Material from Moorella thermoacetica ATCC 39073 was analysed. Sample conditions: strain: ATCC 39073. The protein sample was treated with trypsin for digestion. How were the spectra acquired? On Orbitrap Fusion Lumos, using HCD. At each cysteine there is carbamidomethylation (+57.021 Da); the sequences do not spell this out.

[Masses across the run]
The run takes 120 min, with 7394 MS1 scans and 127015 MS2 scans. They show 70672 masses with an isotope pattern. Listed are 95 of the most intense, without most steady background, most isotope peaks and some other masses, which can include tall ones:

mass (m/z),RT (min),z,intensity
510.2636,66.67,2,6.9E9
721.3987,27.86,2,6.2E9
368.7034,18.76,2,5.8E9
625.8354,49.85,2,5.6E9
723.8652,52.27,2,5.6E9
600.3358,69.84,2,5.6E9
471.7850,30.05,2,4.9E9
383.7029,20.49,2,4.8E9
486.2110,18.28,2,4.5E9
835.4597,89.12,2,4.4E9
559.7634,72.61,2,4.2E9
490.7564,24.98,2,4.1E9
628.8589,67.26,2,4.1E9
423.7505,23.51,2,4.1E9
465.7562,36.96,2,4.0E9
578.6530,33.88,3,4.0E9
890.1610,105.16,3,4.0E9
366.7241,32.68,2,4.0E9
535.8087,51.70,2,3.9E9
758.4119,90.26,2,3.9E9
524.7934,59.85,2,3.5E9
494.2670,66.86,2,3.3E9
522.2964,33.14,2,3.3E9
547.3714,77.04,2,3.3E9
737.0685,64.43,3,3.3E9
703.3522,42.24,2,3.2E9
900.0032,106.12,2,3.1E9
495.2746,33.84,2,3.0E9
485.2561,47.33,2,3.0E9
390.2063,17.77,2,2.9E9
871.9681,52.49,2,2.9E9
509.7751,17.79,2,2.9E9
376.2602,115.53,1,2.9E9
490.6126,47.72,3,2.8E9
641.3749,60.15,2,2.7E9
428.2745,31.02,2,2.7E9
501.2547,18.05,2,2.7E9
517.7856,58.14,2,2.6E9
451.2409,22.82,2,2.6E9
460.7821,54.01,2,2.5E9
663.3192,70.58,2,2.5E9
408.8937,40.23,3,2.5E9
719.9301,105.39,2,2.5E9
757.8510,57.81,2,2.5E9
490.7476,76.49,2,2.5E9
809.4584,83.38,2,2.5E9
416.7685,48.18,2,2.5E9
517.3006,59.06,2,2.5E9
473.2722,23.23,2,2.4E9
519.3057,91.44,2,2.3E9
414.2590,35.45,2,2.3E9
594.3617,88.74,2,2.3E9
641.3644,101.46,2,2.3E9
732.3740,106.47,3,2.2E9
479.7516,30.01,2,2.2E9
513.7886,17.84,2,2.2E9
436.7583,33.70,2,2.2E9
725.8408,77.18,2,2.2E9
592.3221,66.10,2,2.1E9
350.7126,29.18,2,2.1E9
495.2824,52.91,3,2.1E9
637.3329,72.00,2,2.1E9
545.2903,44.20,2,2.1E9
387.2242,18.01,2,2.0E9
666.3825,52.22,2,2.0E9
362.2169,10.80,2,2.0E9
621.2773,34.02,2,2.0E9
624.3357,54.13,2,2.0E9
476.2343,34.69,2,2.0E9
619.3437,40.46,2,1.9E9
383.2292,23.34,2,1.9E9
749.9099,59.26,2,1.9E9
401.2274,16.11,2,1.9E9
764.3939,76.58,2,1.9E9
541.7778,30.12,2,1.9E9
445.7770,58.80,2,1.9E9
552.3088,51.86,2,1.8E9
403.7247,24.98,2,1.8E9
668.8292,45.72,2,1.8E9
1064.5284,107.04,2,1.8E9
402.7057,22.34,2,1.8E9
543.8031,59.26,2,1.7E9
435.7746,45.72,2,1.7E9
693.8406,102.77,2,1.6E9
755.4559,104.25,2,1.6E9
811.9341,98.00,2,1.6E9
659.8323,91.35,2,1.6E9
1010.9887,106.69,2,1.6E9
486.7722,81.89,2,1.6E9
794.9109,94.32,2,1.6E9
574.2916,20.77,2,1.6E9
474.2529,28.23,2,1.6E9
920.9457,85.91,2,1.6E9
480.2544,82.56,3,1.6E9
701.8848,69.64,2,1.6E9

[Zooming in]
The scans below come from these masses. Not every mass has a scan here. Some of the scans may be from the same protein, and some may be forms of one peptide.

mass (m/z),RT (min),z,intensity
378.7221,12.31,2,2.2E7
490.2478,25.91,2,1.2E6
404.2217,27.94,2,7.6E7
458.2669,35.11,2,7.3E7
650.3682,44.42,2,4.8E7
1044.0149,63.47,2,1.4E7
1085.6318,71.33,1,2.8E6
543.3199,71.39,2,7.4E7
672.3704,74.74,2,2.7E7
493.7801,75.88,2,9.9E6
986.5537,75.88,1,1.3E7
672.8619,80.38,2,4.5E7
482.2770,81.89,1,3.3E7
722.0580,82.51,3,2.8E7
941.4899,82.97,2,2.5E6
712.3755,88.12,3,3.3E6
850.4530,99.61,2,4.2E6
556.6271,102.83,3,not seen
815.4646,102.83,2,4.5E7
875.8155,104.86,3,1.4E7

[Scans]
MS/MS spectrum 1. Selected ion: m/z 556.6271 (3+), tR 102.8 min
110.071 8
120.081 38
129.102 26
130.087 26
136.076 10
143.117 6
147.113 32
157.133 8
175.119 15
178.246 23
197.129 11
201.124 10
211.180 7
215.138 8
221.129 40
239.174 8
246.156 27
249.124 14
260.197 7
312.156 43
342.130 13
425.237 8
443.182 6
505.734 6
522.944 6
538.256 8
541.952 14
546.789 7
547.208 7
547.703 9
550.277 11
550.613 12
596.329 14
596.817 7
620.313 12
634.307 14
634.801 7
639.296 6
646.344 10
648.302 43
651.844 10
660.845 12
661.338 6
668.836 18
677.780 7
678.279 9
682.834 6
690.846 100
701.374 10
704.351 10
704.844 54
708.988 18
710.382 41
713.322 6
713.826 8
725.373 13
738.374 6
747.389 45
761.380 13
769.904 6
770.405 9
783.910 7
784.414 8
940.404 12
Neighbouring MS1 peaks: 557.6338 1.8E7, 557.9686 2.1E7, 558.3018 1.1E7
Marked peaks: no assignments
Matches: unassigned

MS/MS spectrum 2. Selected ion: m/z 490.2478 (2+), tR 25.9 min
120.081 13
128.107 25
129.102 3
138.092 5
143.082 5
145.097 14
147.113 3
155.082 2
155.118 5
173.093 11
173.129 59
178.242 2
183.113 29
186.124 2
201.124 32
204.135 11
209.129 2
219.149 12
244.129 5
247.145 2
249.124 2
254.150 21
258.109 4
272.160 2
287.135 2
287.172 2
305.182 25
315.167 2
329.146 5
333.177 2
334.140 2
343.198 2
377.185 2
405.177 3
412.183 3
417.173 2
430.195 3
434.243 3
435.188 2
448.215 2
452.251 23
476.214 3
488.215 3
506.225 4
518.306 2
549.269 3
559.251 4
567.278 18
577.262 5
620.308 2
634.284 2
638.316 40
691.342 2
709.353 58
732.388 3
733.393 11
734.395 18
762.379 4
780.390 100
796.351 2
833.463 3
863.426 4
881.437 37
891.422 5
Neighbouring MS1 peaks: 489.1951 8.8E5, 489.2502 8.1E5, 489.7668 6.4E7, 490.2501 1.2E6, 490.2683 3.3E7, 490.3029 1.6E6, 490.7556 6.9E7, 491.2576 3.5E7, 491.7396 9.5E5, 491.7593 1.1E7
Marked peaks: no assignments
Matches: no peptide assigned
Some peaks fit a peptide that may have been co-isolated: VTAAADFTGK (2+), giving y1 147.113, b2 201.124, y2 204.135, b3 272.160, y3 305.182, b4 343.198, y4 452.251, y5 567.278, y6 638.316, y7 709.353, y8 780.390, y9 881.437

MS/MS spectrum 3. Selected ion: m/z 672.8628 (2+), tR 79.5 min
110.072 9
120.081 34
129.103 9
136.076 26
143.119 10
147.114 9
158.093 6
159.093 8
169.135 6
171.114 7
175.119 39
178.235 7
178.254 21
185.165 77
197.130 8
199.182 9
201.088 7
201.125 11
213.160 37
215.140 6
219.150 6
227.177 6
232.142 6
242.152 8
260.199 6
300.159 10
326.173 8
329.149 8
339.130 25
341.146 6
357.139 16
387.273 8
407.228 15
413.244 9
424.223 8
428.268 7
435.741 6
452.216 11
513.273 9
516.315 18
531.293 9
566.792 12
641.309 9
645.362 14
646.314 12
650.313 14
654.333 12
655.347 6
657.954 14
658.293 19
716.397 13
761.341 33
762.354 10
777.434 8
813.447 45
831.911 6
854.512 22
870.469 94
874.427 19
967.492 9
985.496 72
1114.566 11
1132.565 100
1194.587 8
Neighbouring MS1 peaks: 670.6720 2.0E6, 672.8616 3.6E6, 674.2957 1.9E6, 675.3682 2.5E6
Marked peaks:
- y1 +R, 175.119
- y3 +LV, 387.273
- y4 +E, 516.315
- y5 +E, 645.362
- y6 +A, 716.397
- y7 +P, 813.447
- y7(2+), 407.228
- y8 +G, 870.469
- y8(2+), 435.741
- y9 +N[Deamidated], 985.496
- y10 +F, 1132.565
- y10(2+), 566.792
- b2 +LV, 213.160
- y1-NH3, 158.093
- y9-H2O, 967.492
- y10-H2O, 1114.566
- a2, 185.165
- int AE, 201.088
- int N[Deamidated]GPA, 341.146
- imm. F, 120.081
Matches:
  LVFN[Deamidated]GPAEELVR	very high, 99%

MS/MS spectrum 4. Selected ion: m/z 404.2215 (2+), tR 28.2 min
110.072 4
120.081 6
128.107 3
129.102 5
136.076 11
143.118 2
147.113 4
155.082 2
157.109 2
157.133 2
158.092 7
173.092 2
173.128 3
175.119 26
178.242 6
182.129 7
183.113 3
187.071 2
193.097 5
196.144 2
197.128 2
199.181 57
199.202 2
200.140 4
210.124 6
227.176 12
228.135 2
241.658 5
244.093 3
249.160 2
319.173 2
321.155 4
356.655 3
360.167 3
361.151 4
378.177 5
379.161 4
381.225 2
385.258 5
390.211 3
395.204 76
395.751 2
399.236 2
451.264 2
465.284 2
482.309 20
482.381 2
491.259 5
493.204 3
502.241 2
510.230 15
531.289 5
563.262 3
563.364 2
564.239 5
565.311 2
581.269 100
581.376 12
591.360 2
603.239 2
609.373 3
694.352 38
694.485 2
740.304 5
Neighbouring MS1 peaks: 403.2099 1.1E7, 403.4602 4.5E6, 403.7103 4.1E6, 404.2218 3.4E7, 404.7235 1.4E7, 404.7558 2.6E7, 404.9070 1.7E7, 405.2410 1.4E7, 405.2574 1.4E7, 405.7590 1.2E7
Marked peaks:
- y1 +R, 175.119
- y3 +GY, 395.204
- y4 +D, 510.230
- y5 +A, 581.269
- y6 +L, 694.352
- b2 +LL, 227.176
- y1-H2O, 157.109
- y1-NH3, 158.092
- y2-NH3, 321.155
- y3-NH3, 378.177
- y4-NH3, 493.204
- y5-H2O, 563.262
- y5-NH3, 564.239
- a2, 199.181
- int AD, 187.071
- int ADG, 244.093
- imm. Y, 136.076
Matches:
  LLADGYR	very high, 98%
Probably co-isolated: EIRPIITASGR (3+), giving y3 319.173, y4 390.211, b3 399.236, y5 491.259, b5 609.373

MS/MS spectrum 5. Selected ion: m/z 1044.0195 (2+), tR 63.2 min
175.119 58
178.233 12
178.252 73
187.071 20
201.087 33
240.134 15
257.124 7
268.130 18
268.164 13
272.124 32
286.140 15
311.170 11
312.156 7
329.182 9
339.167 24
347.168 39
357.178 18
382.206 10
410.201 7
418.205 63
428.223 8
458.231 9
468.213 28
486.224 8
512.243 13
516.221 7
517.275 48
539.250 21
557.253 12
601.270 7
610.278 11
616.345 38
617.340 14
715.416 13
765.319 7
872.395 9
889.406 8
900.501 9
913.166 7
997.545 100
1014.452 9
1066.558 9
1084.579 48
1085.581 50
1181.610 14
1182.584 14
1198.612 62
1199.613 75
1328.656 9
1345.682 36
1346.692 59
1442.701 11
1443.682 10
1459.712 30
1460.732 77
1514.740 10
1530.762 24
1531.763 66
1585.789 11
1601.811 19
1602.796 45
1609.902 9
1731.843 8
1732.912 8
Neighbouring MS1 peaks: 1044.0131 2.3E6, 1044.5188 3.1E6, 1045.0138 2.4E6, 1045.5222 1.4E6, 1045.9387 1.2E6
Marked peaks:
- y1 +R, 175.119
- y3 +GD, 347.168
- y4 +A, 418.205
- y5 +V, 517.275
- y6 +V, 616.345
- y7 +V, 715.416
- y9 +GQ, 900.501
- y10 +P, 997.545
- y11 +S, 1084.579
- y12 +N, 1198.612
- y13 +F, 1345.682
- y14 +N, 1459.712
- y15 +A, 1530.762
- y16 +A, 1601.811
- b2 +EG, 187.071
- b3 +V, 286.140
- b4 +A, 357.178
- b5 +E, 486.224
- b6 +A, 557.253
- b9 +ANF, 889.406
- y11-H2O, 1066.558
- y12-NH3, 1181.610
- y13-NH3, 1328.656
- y14-NH3, 1442.701
- b3-H2O, 268.130
- b4-H2O, 339.167
- b5-H2O, 468.213
- b6-H2O, 539.250
- b7-H2O, 610.278
- b9-NH3, 872.395
- a4, 329.182
- int AE, 201.087
- int AAN, 257.124
- int AEA, 272.124
- int PGQV, 382.206
- y11 M+1, 1085.581
- y12 M+1, 1199.613
Matches:
  EGVAEAANFNSPGQVVVAGDR	high, 90%

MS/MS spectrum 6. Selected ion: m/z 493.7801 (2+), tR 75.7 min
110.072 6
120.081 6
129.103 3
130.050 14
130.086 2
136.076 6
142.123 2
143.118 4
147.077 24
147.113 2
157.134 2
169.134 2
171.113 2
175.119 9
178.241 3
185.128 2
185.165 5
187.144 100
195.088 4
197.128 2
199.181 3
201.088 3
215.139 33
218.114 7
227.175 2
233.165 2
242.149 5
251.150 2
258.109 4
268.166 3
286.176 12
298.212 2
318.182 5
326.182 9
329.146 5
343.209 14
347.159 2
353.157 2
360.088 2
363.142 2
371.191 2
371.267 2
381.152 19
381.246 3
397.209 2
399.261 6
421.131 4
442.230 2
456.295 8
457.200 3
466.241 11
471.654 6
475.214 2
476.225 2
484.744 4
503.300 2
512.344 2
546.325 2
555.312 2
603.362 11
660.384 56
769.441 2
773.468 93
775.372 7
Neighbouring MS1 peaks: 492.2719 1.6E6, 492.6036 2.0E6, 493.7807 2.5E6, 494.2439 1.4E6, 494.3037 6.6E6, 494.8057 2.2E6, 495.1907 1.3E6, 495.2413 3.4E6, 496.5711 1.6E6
Marked peaks:
- y1 +Q, 147.077
- y2 +A, 218.114
- y3 +E, 347.159
- y4 +Q, 475.214
- b2 +TL, 215.139
- b3 +A, 286.176
- b4 +L, 399.261
- b5 +L, 512.344
- b7 +QE, 769.441
- y1-NH3, 130.050
- y2-NH3, 201.088
- y3-H2O, 329.146
- y4-H2O, 457.200
- b2-H2O, 197.128
- b3-H2O, 268.166
- b4-H2O, 381.246
- a2, 187.144
- a4, 371.267
- int LAL, 298.212
- int LQE, 371.191
- int LQEA, 442.230
Matches:
  TLALLQEAQ	very high, 99%
Probably co-isolated: TILGFIPAR (2+), giving y1 175.119, y3 343.209, y4 456.295, y5 603.362, y6 660.384, y7 773.468

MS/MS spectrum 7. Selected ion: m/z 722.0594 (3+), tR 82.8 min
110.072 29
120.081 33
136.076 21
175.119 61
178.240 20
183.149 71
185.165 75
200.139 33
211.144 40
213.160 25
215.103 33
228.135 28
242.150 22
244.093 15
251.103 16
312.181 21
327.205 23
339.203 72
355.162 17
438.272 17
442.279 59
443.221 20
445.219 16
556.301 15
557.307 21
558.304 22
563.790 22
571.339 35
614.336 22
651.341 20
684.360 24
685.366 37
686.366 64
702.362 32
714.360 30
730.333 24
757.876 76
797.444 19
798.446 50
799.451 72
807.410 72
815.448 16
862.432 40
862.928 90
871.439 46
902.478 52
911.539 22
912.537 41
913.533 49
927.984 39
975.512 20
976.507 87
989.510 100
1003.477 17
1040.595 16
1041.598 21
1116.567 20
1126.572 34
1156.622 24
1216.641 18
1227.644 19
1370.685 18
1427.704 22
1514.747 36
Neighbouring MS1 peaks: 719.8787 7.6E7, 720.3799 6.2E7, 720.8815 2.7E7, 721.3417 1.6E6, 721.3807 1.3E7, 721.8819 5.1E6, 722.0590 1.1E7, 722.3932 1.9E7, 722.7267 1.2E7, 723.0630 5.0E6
Marked peaks:
- y1 +R, 175.119
- y4 +PVA, 442.279
- y6 +ME, 702.362
- y7 +L, 815.448
- y8 +S, 902.478
- y9 +S, 989.510
- y10 +H, 1126.572
- y10(2+), 563.790
- y12 +PF, 1370.685
- y13 +G, 1427.704
- y13(2+), 714.360
- y14 +S, 1514.747
- y14(2+), 757.876
- y15(2+) +V, 807.410
- y16(2+) +Q, 871.439
- y17(2+) +L, 927.984
- y18(2+) +P, 976.507
- y18(3+), 651.341
- b2 +VI, 213.160
- y16-H2O(2+), 862.432
- y16-NH3(2+), 862.928
- a2, 185.165
- int IP-CO, 183.149
- int QV-CO, 200.139
- int IP, 211.144
- int QV, 228.135
- int LQ, 242.150
- int PLQ, 339.203
- int PLQV, 438.272
- imm. H, 110.072
- imm. F, 120.081
Matches:
  VIPLQVSGPFHSSLMEPVAR	very high, 99%

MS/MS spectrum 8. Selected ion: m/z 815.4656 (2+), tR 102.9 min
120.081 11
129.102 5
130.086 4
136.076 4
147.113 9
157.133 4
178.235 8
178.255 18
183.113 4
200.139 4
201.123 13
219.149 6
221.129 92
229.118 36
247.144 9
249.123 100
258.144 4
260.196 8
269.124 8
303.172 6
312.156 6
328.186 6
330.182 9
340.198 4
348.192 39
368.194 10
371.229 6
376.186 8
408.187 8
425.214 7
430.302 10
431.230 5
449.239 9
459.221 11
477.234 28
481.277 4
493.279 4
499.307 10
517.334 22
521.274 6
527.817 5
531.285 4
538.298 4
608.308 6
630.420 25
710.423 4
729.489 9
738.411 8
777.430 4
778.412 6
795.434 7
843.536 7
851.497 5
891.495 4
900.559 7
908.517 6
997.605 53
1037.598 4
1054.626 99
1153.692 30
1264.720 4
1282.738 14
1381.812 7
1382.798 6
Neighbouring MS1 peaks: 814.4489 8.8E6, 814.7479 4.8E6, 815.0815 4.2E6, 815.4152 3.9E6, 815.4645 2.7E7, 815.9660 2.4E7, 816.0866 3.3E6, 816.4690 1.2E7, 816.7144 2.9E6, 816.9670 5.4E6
Marked peaks:
- y1 +K, 147.113
- y2 +I, 260.196
- y4 +GL, 430.302
- y5 +S, 517.334
- y6 +L, 630.420
- y7 +V, 729.489
- y8 +N, 843.536
- y9 +G, 900.559
- y10 +P, 997.605
- y10(2+), 499.307
- y11 +G, 1054.626
- y11(2+), 527.817
- y12 +V, 1153.692
- y13 +E, 1282.738
- y14 +V, 1381.812
- b2 +TF, 249.123
- b3 +V, 348.192
- b4 +E, 477.234
- y1-H2O, 129.102
- y1-NH3, 130.086
- y11-NH3, 1037.598
- y13-H2O, 1264.720
- b3-H2O, 330.182
- b4-H2O, 459.221
- a2, 221.129
- a4, 449.239
- int LS-H2O, 183.113
- int LS, 201.123
- int FV-CO, 219.149
- int VE, 229.118
- int FV, 247.144
- int LSG, 258.144
- int PGN, 269.124
- int VEV, 328.186
- int PGNV, 368.194
- int LSGL, 371.229
- int FVE, 376.186
- int PGNVL, 481.277
- imm. F, 120.081
Matches:
  TFVEVGPGNVLSGLIK	very high, 99%

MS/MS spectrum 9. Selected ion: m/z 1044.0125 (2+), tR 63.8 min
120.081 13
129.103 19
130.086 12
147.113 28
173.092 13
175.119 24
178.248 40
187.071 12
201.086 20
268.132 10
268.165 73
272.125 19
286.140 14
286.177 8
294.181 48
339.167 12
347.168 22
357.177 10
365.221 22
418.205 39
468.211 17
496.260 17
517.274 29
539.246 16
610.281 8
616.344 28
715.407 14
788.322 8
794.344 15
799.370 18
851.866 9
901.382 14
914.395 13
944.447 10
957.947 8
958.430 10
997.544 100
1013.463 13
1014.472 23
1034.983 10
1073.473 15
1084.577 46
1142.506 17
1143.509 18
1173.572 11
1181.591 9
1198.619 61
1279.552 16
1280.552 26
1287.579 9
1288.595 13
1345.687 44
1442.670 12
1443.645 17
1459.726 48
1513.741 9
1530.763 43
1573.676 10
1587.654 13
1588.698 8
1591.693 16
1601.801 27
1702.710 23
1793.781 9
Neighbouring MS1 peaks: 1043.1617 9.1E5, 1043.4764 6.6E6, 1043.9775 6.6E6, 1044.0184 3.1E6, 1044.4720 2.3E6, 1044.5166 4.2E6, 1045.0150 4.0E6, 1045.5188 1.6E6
Same precursor as scan 5. The peaks in common include scan 5's y7, y10, y11, y12, y13, y14, y15 and y16.
Marked peaks:
- y1 +R, 175.119
- y3 +GD, 347.168
- y4 +A, 418.205
- y5 +V, 517.274
- y6 +V, 616.344
- y7 +V, 715.407
- y10 +PGQ, 997.544
- y11 +S, 1084.577
- y12 +N, 1198.619
- y13 +F, 1345.687
- y14 +N, 1459.726
- y15 +A, 1530.763
- y16 +A, 1601.801
- b2 +EG, 187.071
- b3 +V, 286.140
- b4 +A, 357.177
- y12-NH3, 1181.591
- y15-NH3, 1513.741
- b3-H2O, 268.132
- b4-H2O, 339.167
- b5-H2O, 468.211
- b6-H2O, 539.246
- b7-H2O, 610.281
- int AE-CO, 173.092
- int AE, 201.086
- int AEA, 272.125
- imm. F, 120.081
Matches:
  EGVAEAANFNSPGQVVVAGDR	very high, 99%

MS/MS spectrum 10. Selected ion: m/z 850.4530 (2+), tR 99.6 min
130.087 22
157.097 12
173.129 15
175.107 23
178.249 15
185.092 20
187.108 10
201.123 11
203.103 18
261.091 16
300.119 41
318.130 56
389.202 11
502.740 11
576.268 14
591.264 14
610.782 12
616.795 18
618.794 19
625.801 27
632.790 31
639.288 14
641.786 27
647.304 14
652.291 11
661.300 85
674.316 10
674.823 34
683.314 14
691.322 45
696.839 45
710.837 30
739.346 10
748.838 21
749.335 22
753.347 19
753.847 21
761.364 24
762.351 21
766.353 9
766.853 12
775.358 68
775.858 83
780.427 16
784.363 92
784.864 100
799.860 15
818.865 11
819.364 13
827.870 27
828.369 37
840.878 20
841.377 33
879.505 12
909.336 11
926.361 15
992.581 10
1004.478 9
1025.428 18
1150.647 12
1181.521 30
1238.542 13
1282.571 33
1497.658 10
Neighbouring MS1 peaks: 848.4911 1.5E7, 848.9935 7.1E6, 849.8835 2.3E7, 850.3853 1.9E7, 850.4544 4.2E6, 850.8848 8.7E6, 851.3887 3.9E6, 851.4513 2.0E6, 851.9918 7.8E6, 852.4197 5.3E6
Marked peaks:
- y8, 780.427
- y9 +V, 879.505
- y10 +L, 992.581
- y12 +SA, 1150.647
- b2 +SL, 201.123
- y1-NH3, 130.087
- a2, 173.129
Matches:
  SLGEYSALVAAGSLSFK	low, 60%
  something else	low, 40%

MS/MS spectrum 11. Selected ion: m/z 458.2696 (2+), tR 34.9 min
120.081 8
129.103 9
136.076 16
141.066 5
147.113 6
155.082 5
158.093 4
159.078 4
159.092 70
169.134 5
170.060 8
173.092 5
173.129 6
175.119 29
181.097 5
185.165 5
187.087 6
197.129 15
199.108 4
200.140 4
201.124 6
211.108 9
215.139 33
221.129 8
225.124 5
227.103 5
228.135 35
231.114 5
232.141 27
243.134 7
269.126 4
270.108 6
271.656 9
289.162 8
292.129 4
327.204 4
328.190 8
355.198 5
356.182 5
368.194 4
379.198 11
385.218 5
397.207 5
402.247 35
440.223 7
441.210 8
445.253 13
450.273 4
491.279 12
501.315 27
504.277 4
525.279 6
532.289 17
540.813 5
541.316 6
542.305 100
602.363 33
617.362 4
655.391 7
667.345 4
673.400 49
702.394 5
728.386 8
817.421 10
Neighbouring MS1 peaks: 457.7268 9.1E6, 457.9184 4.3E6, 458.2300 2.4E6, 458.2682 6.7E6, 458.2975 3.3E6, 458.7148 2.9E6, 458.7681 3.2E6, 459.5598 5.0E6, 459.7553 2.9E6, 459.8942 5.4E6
Marked peaks:
- y1 +R, 175.119
- y2 +N, 289.162
- y3 +L, 402.247
- y4 +V, 501.315
- y5 +T, 602.363
- y6 +A, 673.400
- b2 +EL, 243.134
- y1-NH3, 158.093
- y3-NH3, 385.218
- y6-H2O, 655.391
- b2-H2O, 225.124
- b4-H2O, 397.207
- a2, 215.139
- int VLN, 327.204
Matches:
  ELATVLNR	high, 90%

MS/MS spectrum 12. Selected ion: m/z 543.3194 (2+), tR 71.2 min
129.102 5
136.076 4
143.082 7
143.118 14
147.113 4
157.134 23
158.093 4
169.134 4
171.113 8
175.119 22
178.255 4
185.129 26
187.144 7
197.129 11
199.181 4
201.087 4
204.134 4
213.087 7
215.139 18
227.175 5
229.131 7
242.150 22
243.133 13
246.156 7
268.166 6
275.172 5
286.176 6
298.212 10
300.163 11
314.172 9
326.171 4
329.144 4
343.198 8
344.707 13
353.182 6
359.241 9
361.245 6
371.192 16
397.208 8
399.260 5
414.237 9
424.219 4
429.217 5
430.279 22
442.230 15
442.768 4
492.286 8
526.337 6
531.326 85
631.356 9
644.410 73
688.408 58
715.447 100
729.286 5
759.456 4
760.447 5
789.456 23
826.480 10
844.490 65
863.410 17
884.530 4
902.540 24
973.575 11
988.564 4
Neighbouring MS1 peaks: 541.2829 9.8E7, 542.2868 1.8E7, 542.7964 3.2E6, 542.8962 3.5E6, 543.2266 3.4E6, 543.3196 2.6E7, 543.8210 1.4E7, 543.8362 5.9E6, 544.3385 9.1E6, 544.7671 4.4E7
Marked peaks:
- y1 +R, 175.119
- y2 +A, 246.156
- y3 +L, 359.241
- y4 +A, 430.279
- y5 +T, 531.326
- y6 +I, 644.410
- y7 +A, 715.447
- y8 +E, 844.490
- b3 +AGL, 242.150
- b4 +E, 371.192
- b5 +A, 442.230
- y1-NH3, 158.093
- y2-NH3, 229.131
- y8-H2O, 826.480
- y8-NH3(2+), 414.237
- b4-H2O, 353.182
- b5-H2O, 424.219
- a4, 343.198
- int GL-CO, 143.118
- int GL, 171.113
- int IT-CO, 187.144
- int IT-H2O, 197.129
- int EA, 201.087
- int IT, 215.139
- int LE, 243.133
- int AIT-H2O, 268.166
- int AIT, 286.176
- int LEA, 314.172
Matches:
  AGLEAITALAR	very high, 99%
Probably co-isolated: LALTPVMTLK (2+), giving y1 147.113, b2 185.129, b3 298.212, y3 361.245, b4 399.260, y4 492.286, y6 688.408, y7 789.456, y8 902.540, y9 973.575

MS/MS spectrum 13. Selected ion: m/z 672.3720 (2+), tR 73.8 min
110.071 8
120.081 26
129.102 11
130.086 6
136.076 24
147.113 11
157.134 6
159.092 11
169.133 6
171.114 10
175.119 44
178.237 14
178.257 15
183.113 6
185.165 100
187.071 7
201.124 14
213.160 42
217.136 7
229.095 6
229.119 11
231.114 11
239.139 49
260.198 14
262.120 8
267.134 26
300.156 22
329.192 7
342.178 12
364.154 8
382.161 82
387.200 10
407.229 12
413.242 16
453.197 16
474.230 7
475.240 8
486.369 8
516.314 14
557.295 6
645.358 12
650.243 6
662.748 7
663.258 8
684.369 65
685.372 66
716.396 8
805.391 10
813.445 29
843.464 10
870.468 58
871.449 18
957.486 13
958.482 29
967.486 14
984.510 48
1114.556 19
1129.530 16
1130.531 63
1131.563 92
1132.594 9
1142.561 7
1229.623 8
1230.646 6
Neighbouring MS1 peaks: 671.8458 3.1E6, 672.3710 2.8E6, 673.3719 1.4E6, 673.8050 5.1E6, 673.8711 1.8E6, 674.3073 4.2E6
Against scan 3, this peptide measures about 0.98 Da lighter. The peaks in common include scan 3's b2, y1, y4, y5, y6, y7, y7(2+) and y8. Moved by the same mass: scan 3's y9 to 984.510.
Marked peaks:
- y1 +R, 175.119
- y4 +ELV, 516.314
- y5 +E, 645.358
- y6 +A, 716.396
- y7 +P, 813.445
- y7(2+), 407.229
- y8 +G, 870.468
- y9 +N, 984.510
- y11 +VF, 1230.646
- b2 +LV, 213.160
- y9-NH3, 967.486
- y10-NH3, 1114.556
- y10-H2O(2+), 557.295
- a2, 185.165
- int FN, 262.120
- imm. F, 120.081
Matches:
  LVFNGPAEELVR	very high, 99%
Probably co-isolated: LVGDSWPLSPDR (2+), giving y3 387.200, y4 474.230, y6 684.369, y8 957.486, y10 1129.530

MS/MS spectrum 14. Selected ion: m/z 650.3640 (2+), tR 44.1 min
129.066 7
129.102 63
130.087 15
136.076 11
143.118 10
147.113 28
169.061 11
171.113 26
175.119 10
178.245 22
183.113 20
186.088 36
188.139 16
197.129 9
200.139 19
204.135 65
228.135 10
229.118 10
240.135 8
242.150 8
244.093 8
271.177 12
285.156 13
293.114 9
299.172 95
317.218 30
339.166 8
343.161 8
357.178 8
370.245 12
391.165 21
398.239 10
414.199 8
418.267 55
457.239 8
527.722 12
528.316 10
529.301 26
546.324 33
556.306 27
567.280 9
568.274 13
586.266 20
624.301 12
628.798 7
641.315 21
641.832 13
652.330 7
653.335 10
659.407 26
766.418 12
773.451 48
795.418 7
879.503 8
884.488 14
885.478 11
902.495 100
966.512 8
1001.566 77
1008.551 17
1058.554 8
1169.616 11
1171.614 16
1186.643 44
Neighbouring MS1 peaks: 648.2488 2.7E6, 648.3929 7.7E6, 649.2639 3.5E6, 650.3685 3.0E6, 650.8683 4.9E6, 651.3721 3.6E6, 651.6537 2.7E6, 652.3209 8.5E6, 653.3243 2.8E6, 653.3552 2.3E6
Marked peaks:
- y1 +K, 147.113
- y2 +G, 204.135
- y3 +L, 317.218
- y4 +T, 418.267
- y5 +Q, 546.324
- y6 +I, 659.407
- y7 +N, 773.451
- y8 +E, 902.495
- y9 +V, 1001.566
- y11 +GQ, 1186.643
- b2 +IG, 171.113
- b3 +Q, 299.172
- b4 +V, 398.239
- y1-H2O, 129.102
- y1-NH3, 130.087
- y5-H2O, 528.316
- y5-NH3, 529.301
- y8-H2O, 884.488
- y10-H2O(2+), 556.306
- y11-NH3, 1169.616
- b6-NH3, 624.301
- a2, 143.118
- a3, 271.177
- a4, 370.245
- int GQ, 186.088
- int QV-CO, 200.139
- int QV, 228.135
- int VE, 229.118
- int IQ, 242.150
- int EN, 244.093
- int GQV, 285.156
- int QVE-H2O, 339.166
- int VEN, 343.161
- int QVE, 357.178
- int GQVE, 414.199
- int NIQT, 457.239
Matches:
  IGQVENIQTLGK	high, 90%

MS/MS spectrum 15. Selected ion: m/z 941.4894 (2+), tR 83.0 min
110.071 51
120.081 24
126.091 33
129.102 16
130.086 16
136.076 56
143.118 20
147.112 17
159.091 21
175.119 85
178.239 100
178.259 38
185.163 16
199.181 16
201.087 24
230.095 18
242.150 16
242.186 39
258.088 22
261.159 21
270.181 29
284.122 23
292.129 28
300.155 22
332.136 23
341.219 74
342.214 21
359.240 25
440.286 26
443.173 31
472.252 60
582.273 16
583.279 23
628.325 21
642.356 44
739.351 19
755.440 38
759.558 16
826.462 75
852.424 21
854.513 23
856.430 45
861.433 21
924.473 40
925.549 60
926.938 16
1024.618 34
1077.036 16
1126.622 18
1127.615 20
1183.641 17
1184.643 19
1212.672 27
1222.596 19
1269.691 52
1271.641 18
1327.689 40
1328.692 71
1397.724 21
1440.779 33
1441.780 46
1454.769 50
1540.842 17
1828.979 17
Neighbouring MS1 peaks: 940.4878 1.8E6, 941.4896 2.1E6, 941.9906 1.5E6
Marked peaks:
- y1 +R, 175.119
- y4 +PAE, 472.252
- y6 +GL, 642.356
- y7 +L, 755.440
- y8 +V, 854.513
- y9 +A, 925.549
- y10 +V, 1024.618
- y12 +GM, 1212.672
- y13 +G, 1269.691
- y15 +GQ, 1454.769
- y17(2+) +PC, 856.430
- b13-H2O, 1222.596
- a2, 143.118
- int VAV, 270.181
- int AVLG, 341.219
- int PCGQ, 443.173
Matches:
  AVPCGQGGMVAVLGLPAER	very high, 99%

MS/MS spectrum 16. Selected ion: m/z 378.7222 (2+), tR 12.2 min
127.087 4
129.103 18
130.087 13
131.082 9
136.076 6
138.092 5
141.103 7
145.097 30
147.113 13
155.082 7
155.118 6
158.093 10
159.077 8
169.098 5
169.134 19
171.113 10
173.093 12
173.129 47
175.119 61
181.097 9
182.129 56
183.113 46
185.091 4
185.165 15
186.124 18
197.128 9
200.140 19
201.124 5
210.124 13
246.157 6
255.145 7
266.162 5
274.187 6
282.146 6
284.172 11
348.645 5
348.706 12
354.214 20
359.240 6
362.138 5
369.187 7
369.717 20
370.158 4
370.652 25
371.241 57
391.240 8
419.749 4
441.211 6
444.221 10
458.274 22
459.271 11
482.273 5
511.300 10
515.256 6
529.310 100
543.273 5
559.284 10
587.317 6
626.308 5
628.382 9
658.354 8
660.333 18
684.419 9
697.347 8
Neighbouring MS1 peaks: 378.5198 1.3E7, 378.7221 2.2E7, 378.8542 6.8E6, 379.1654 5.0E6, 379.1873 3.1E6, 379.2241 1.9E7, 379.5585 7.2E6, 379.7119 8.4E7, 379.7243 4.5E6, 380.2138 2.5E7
Marked peaks:
- y1 +R, 175.119
- y2 +V, 274.187
- y3 +P, 371.241
- y4 +S, 458.274
- y5 +A, 529.310
- y6 +V, 628.382
- y1-NH3, 158.093
- y3-NH3, 354.214
- y5-H2O, 511.300
- b2-H2O, 210.124
- b3-NH3, 282.146
- a2, 200.140
- precursor-H2O(2+), 369.717
Matches:
  QVASPVR	very high, 99%

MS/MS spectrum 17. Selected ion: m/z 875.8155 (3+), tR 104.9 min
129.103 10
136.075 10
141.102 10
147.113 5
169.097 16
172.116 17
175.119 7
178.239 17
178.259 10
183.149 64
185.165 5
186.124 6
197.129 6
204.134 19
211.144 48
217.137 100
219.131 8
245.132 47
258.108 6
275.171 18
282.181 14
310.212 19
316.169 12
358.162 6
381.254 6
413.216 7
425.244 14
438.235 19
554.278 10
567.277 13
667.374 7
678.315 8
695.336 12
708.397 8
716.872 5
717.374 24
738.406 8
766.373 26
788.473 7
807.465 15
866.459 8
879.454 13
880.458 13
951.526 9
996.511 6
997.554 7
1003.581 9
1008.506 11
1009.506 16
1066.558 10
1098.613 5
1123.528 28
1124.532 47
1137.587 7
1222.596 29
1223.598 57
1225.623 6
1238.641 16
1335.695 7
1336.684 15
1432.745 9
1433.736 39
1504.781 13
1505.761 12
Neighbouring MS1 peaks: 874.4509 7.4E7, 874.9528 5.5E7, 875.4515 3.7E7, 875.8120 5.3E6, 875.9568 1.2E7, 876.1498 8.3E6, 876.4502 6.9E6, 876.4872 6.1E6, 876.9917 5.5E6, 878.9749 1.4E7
Marked peaks:
- y1 +R, 175.119
- y8, 788.473
- y9 +Y, 951.526
- y10 +D, 1066.558
- y11 +A, 1137.587
- y12 +T, 1238.641
- b2 +VP, 197.129
- b3 +L, 310.212
- b7, 708.397
- b8 +V, 807.465
- b10 +PV, 1003.581
- y14-H2O, 1433.736
- y14-H2O(2+), 717.374
- y15-H2O, 1504.781
- y15-NH3, 1505.761
- imm. Y, 136.075
Matches:
  VPLSDPVVPVVANVTADYTVTAAAVR selected as M+1	high, 85%
  something else	very low, 15%

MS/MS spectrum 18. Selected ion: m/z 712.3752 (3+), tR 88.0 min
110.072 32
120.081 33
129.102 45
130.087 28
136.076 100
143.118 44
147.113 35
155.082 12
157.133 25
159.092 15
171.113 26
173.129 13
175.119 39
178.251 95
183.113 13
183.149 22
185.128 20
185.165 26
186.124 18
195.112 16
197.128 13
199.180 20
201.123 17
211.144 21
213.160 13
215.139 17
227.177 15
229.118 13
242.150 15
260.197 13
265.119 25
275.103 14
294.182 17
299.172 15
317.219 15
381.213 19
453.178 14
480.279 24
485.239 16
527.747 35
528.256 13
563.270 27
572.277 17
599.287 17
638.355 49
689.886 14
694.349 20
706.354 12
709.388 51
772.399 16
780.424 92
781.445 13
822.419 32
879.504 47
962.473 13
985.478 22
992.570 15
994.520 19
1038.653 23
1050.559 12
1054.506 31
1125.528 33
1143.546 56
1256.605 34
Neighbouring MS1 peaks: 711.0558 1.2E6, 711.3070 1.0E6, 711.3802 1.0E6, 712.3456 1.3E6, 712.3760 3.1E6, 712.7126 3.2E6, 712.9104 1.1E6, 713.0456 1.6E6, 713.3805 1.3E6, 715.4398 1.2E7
Marked peaks:
- y1 +K, 147.113
- y2 +F, 294.182
- y3 +S, 381.213
- y6 +GSL, 638.355
- y7 +A, 709.388
- y8 +A, 780.424
- y9 +V, 879.504
- y10 +L, 992.570
- b2 +AV, 171.113
- b3 +A, 242.150
- b4 +G, 299.172
- b9, 822.419
- b10 +Y, 985.478
- b12 +SA, 1143.546
- b12(2+), 572.277
- y1-H2O, 129.102
- y1-NH3, 130.087
- b11-H2O, 1054.506
- b11-H2O(2+), 527.747
- b12-H2O, 1125.528
- b12-H2O(2+), 563.270
- a2, 143.118
- int AL-CO, 157.133
- int SL-CO, 173.129
- int SL-H2O, 183.113
- int AL, 185.128
- int LV-CO, 185.165
- int SL, 201.123
- int LV, 213.160
- imm. H, 110.072
- imm. F, 120.081
- imm. Y, 136.076
Matches:
  AVAGHSLGEYSALVAAGSLSFK	very high, 99%

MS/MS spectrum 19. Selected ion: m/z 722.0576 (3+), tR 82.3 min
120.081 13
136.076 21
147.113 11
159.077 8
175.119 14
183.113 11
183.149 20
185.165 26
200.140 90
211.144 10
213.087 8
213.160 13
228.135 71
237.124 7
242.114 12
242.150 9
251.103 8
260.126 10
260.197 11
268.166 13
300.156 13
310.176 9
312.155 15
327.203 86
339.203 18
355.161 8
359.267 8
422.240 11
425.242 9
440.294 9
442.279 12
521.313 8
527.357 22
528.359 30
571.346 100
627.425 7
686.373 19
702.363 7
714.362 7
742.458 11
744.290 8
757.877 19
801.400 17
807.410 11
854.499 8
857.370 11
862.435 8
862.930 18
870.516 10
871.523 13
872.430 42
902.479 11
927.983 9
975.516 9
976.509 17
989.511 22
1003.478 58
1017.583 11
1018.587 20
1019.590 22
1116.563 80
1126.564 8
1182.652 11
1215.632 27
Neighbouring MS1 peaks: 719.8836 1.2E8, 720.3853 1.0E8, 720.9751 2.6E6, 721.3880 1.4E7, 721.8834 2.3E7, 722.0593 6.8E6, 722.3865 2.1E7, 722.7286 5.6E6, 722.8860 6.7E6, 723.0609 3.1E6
The same precursor as scan 7 and at about the same time. Recurring here: that scan's y8, y9, y10, y13(2+), y14(2+), y15(2+), y17(2+) and y18(2+).
Marked peaks:
- y1 +R, 175.119
- y4 +PVA, 442.279
- y6 +ME, 702.363
- y8 +SL, 902.479
- y9 +S, 989.511
- y10 +H, 1126.564
- y13(2+) +GPF, 714.362
- y14(2+) +S, 757.877
- y15(2+) +V, 807.410
- y17(2+) +LQ, 927.983
- y18(2+) +P, 976.509
- b2 +VI, 213.160
- y16-H2O(2+), 862.435
- y16-NH3(2+), 862.930
- a2, 185.165
- imm. F, 120.081
Matches:
  VIPLQVSGPFHSSLMEPVAR	very high, 99%

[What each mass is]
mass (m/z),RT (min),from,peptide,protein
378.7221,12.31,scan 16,QVASPVR,Malonyl CoA-acyl carrier protein transacylase (Q2RJX6)
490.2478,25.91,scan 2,unlabelled,-
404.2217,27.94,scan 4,LLADGYR,Malonyl CoA-acyl carrier protein transacylase (Q2RJX6)
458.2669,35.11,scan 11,ELATVLNR,Malonyl CoA-acyl carrier protein transacylase (Q2RJX6)
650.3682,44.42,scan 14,IGQVENIQTLGK,Malonyl CoA-acyl carrier protein transacylase (Q2RJX6)
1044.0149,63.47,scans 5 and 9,EGVAEAANFNSPGQVVVAGDR,Malonyl CoA-acyl carrier protein transacylase (Q2RJX6)
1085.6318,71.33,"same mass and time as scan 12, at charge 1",AGLEAITALAR,Malonyl CoA-acyl carrier protein transacylase (Q2RJX6)
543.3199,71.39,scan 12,AGLEAITALAR,Malonyl CoA-acyl carrier protein transacylase (Q2RJX6)
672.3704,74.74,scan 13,LVFNGPAEELVR,Malonyl CoA-acyl carrier protein transacylase (Q2RJX6)
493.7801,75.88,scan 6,TLALLQEAQ,Malonyl CoA-acyl carrier protein transacylase (Q2RJX6)
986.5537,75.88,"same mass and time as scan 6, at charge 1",TLALLQEAQ,Malonyl CoA-acyl carrier protein transacylase (Q2RJX6)
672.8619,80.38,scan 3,LVFN[Deamidated]GPAEELVR,Malonyl CoA-acyl carrier protein transacylase (Q2RJX6)
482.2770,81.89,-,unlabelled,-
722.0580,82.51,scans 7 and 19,VIPLQVSGPFHSSLMEPVAR,Malonyl CoA-acyl carrier protein transacylase (Q2RJX6)
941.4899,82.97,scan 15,AVPCGQGGMVAVLGLPAER,Malonyl CoA-acyl carrier protein transacylase (Q2RJX6)
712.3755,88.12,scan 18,AVAGHSLGEYSALVAAGSLSFK,Malonyl CoA-acyl carrier protein transacylase (Q2RJX6)
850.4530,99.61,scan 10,SLGEYSALVAAGSLSFK (uncertain),"Malonyl CoA-acyl carrier protein transacylase (Q2RJX6), if the peptide is right"
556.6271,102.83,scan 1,unlabelled,-
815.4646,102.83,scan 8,TFVEVGPGNVLSGLIK,Malonyl CoA-acyl carrier protein transacylase (Q2RJX6)
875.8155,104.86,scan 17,VPLSDPVVPVVANVTADYTVTAAAVR selected as M+1,Malonyl CoA-acyl carrier protein transacylase (Q2RJX6)

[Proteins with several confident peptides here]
- Scans 3, 4, 5, 6, 7, 8, 9, 11, 12, 13, 14, 15, 16, 17, 18 and 19: 13 peptides of Malonyl CoA-acyl carrier protein transacylase (Moth_0947, Q2RJX6). These scans cover residues 47-58, 86-107, 123-141, 151-182, 189-242, 248-254, 262-284 and 292-312 of its 312 residues. Scan 10 may belong here too.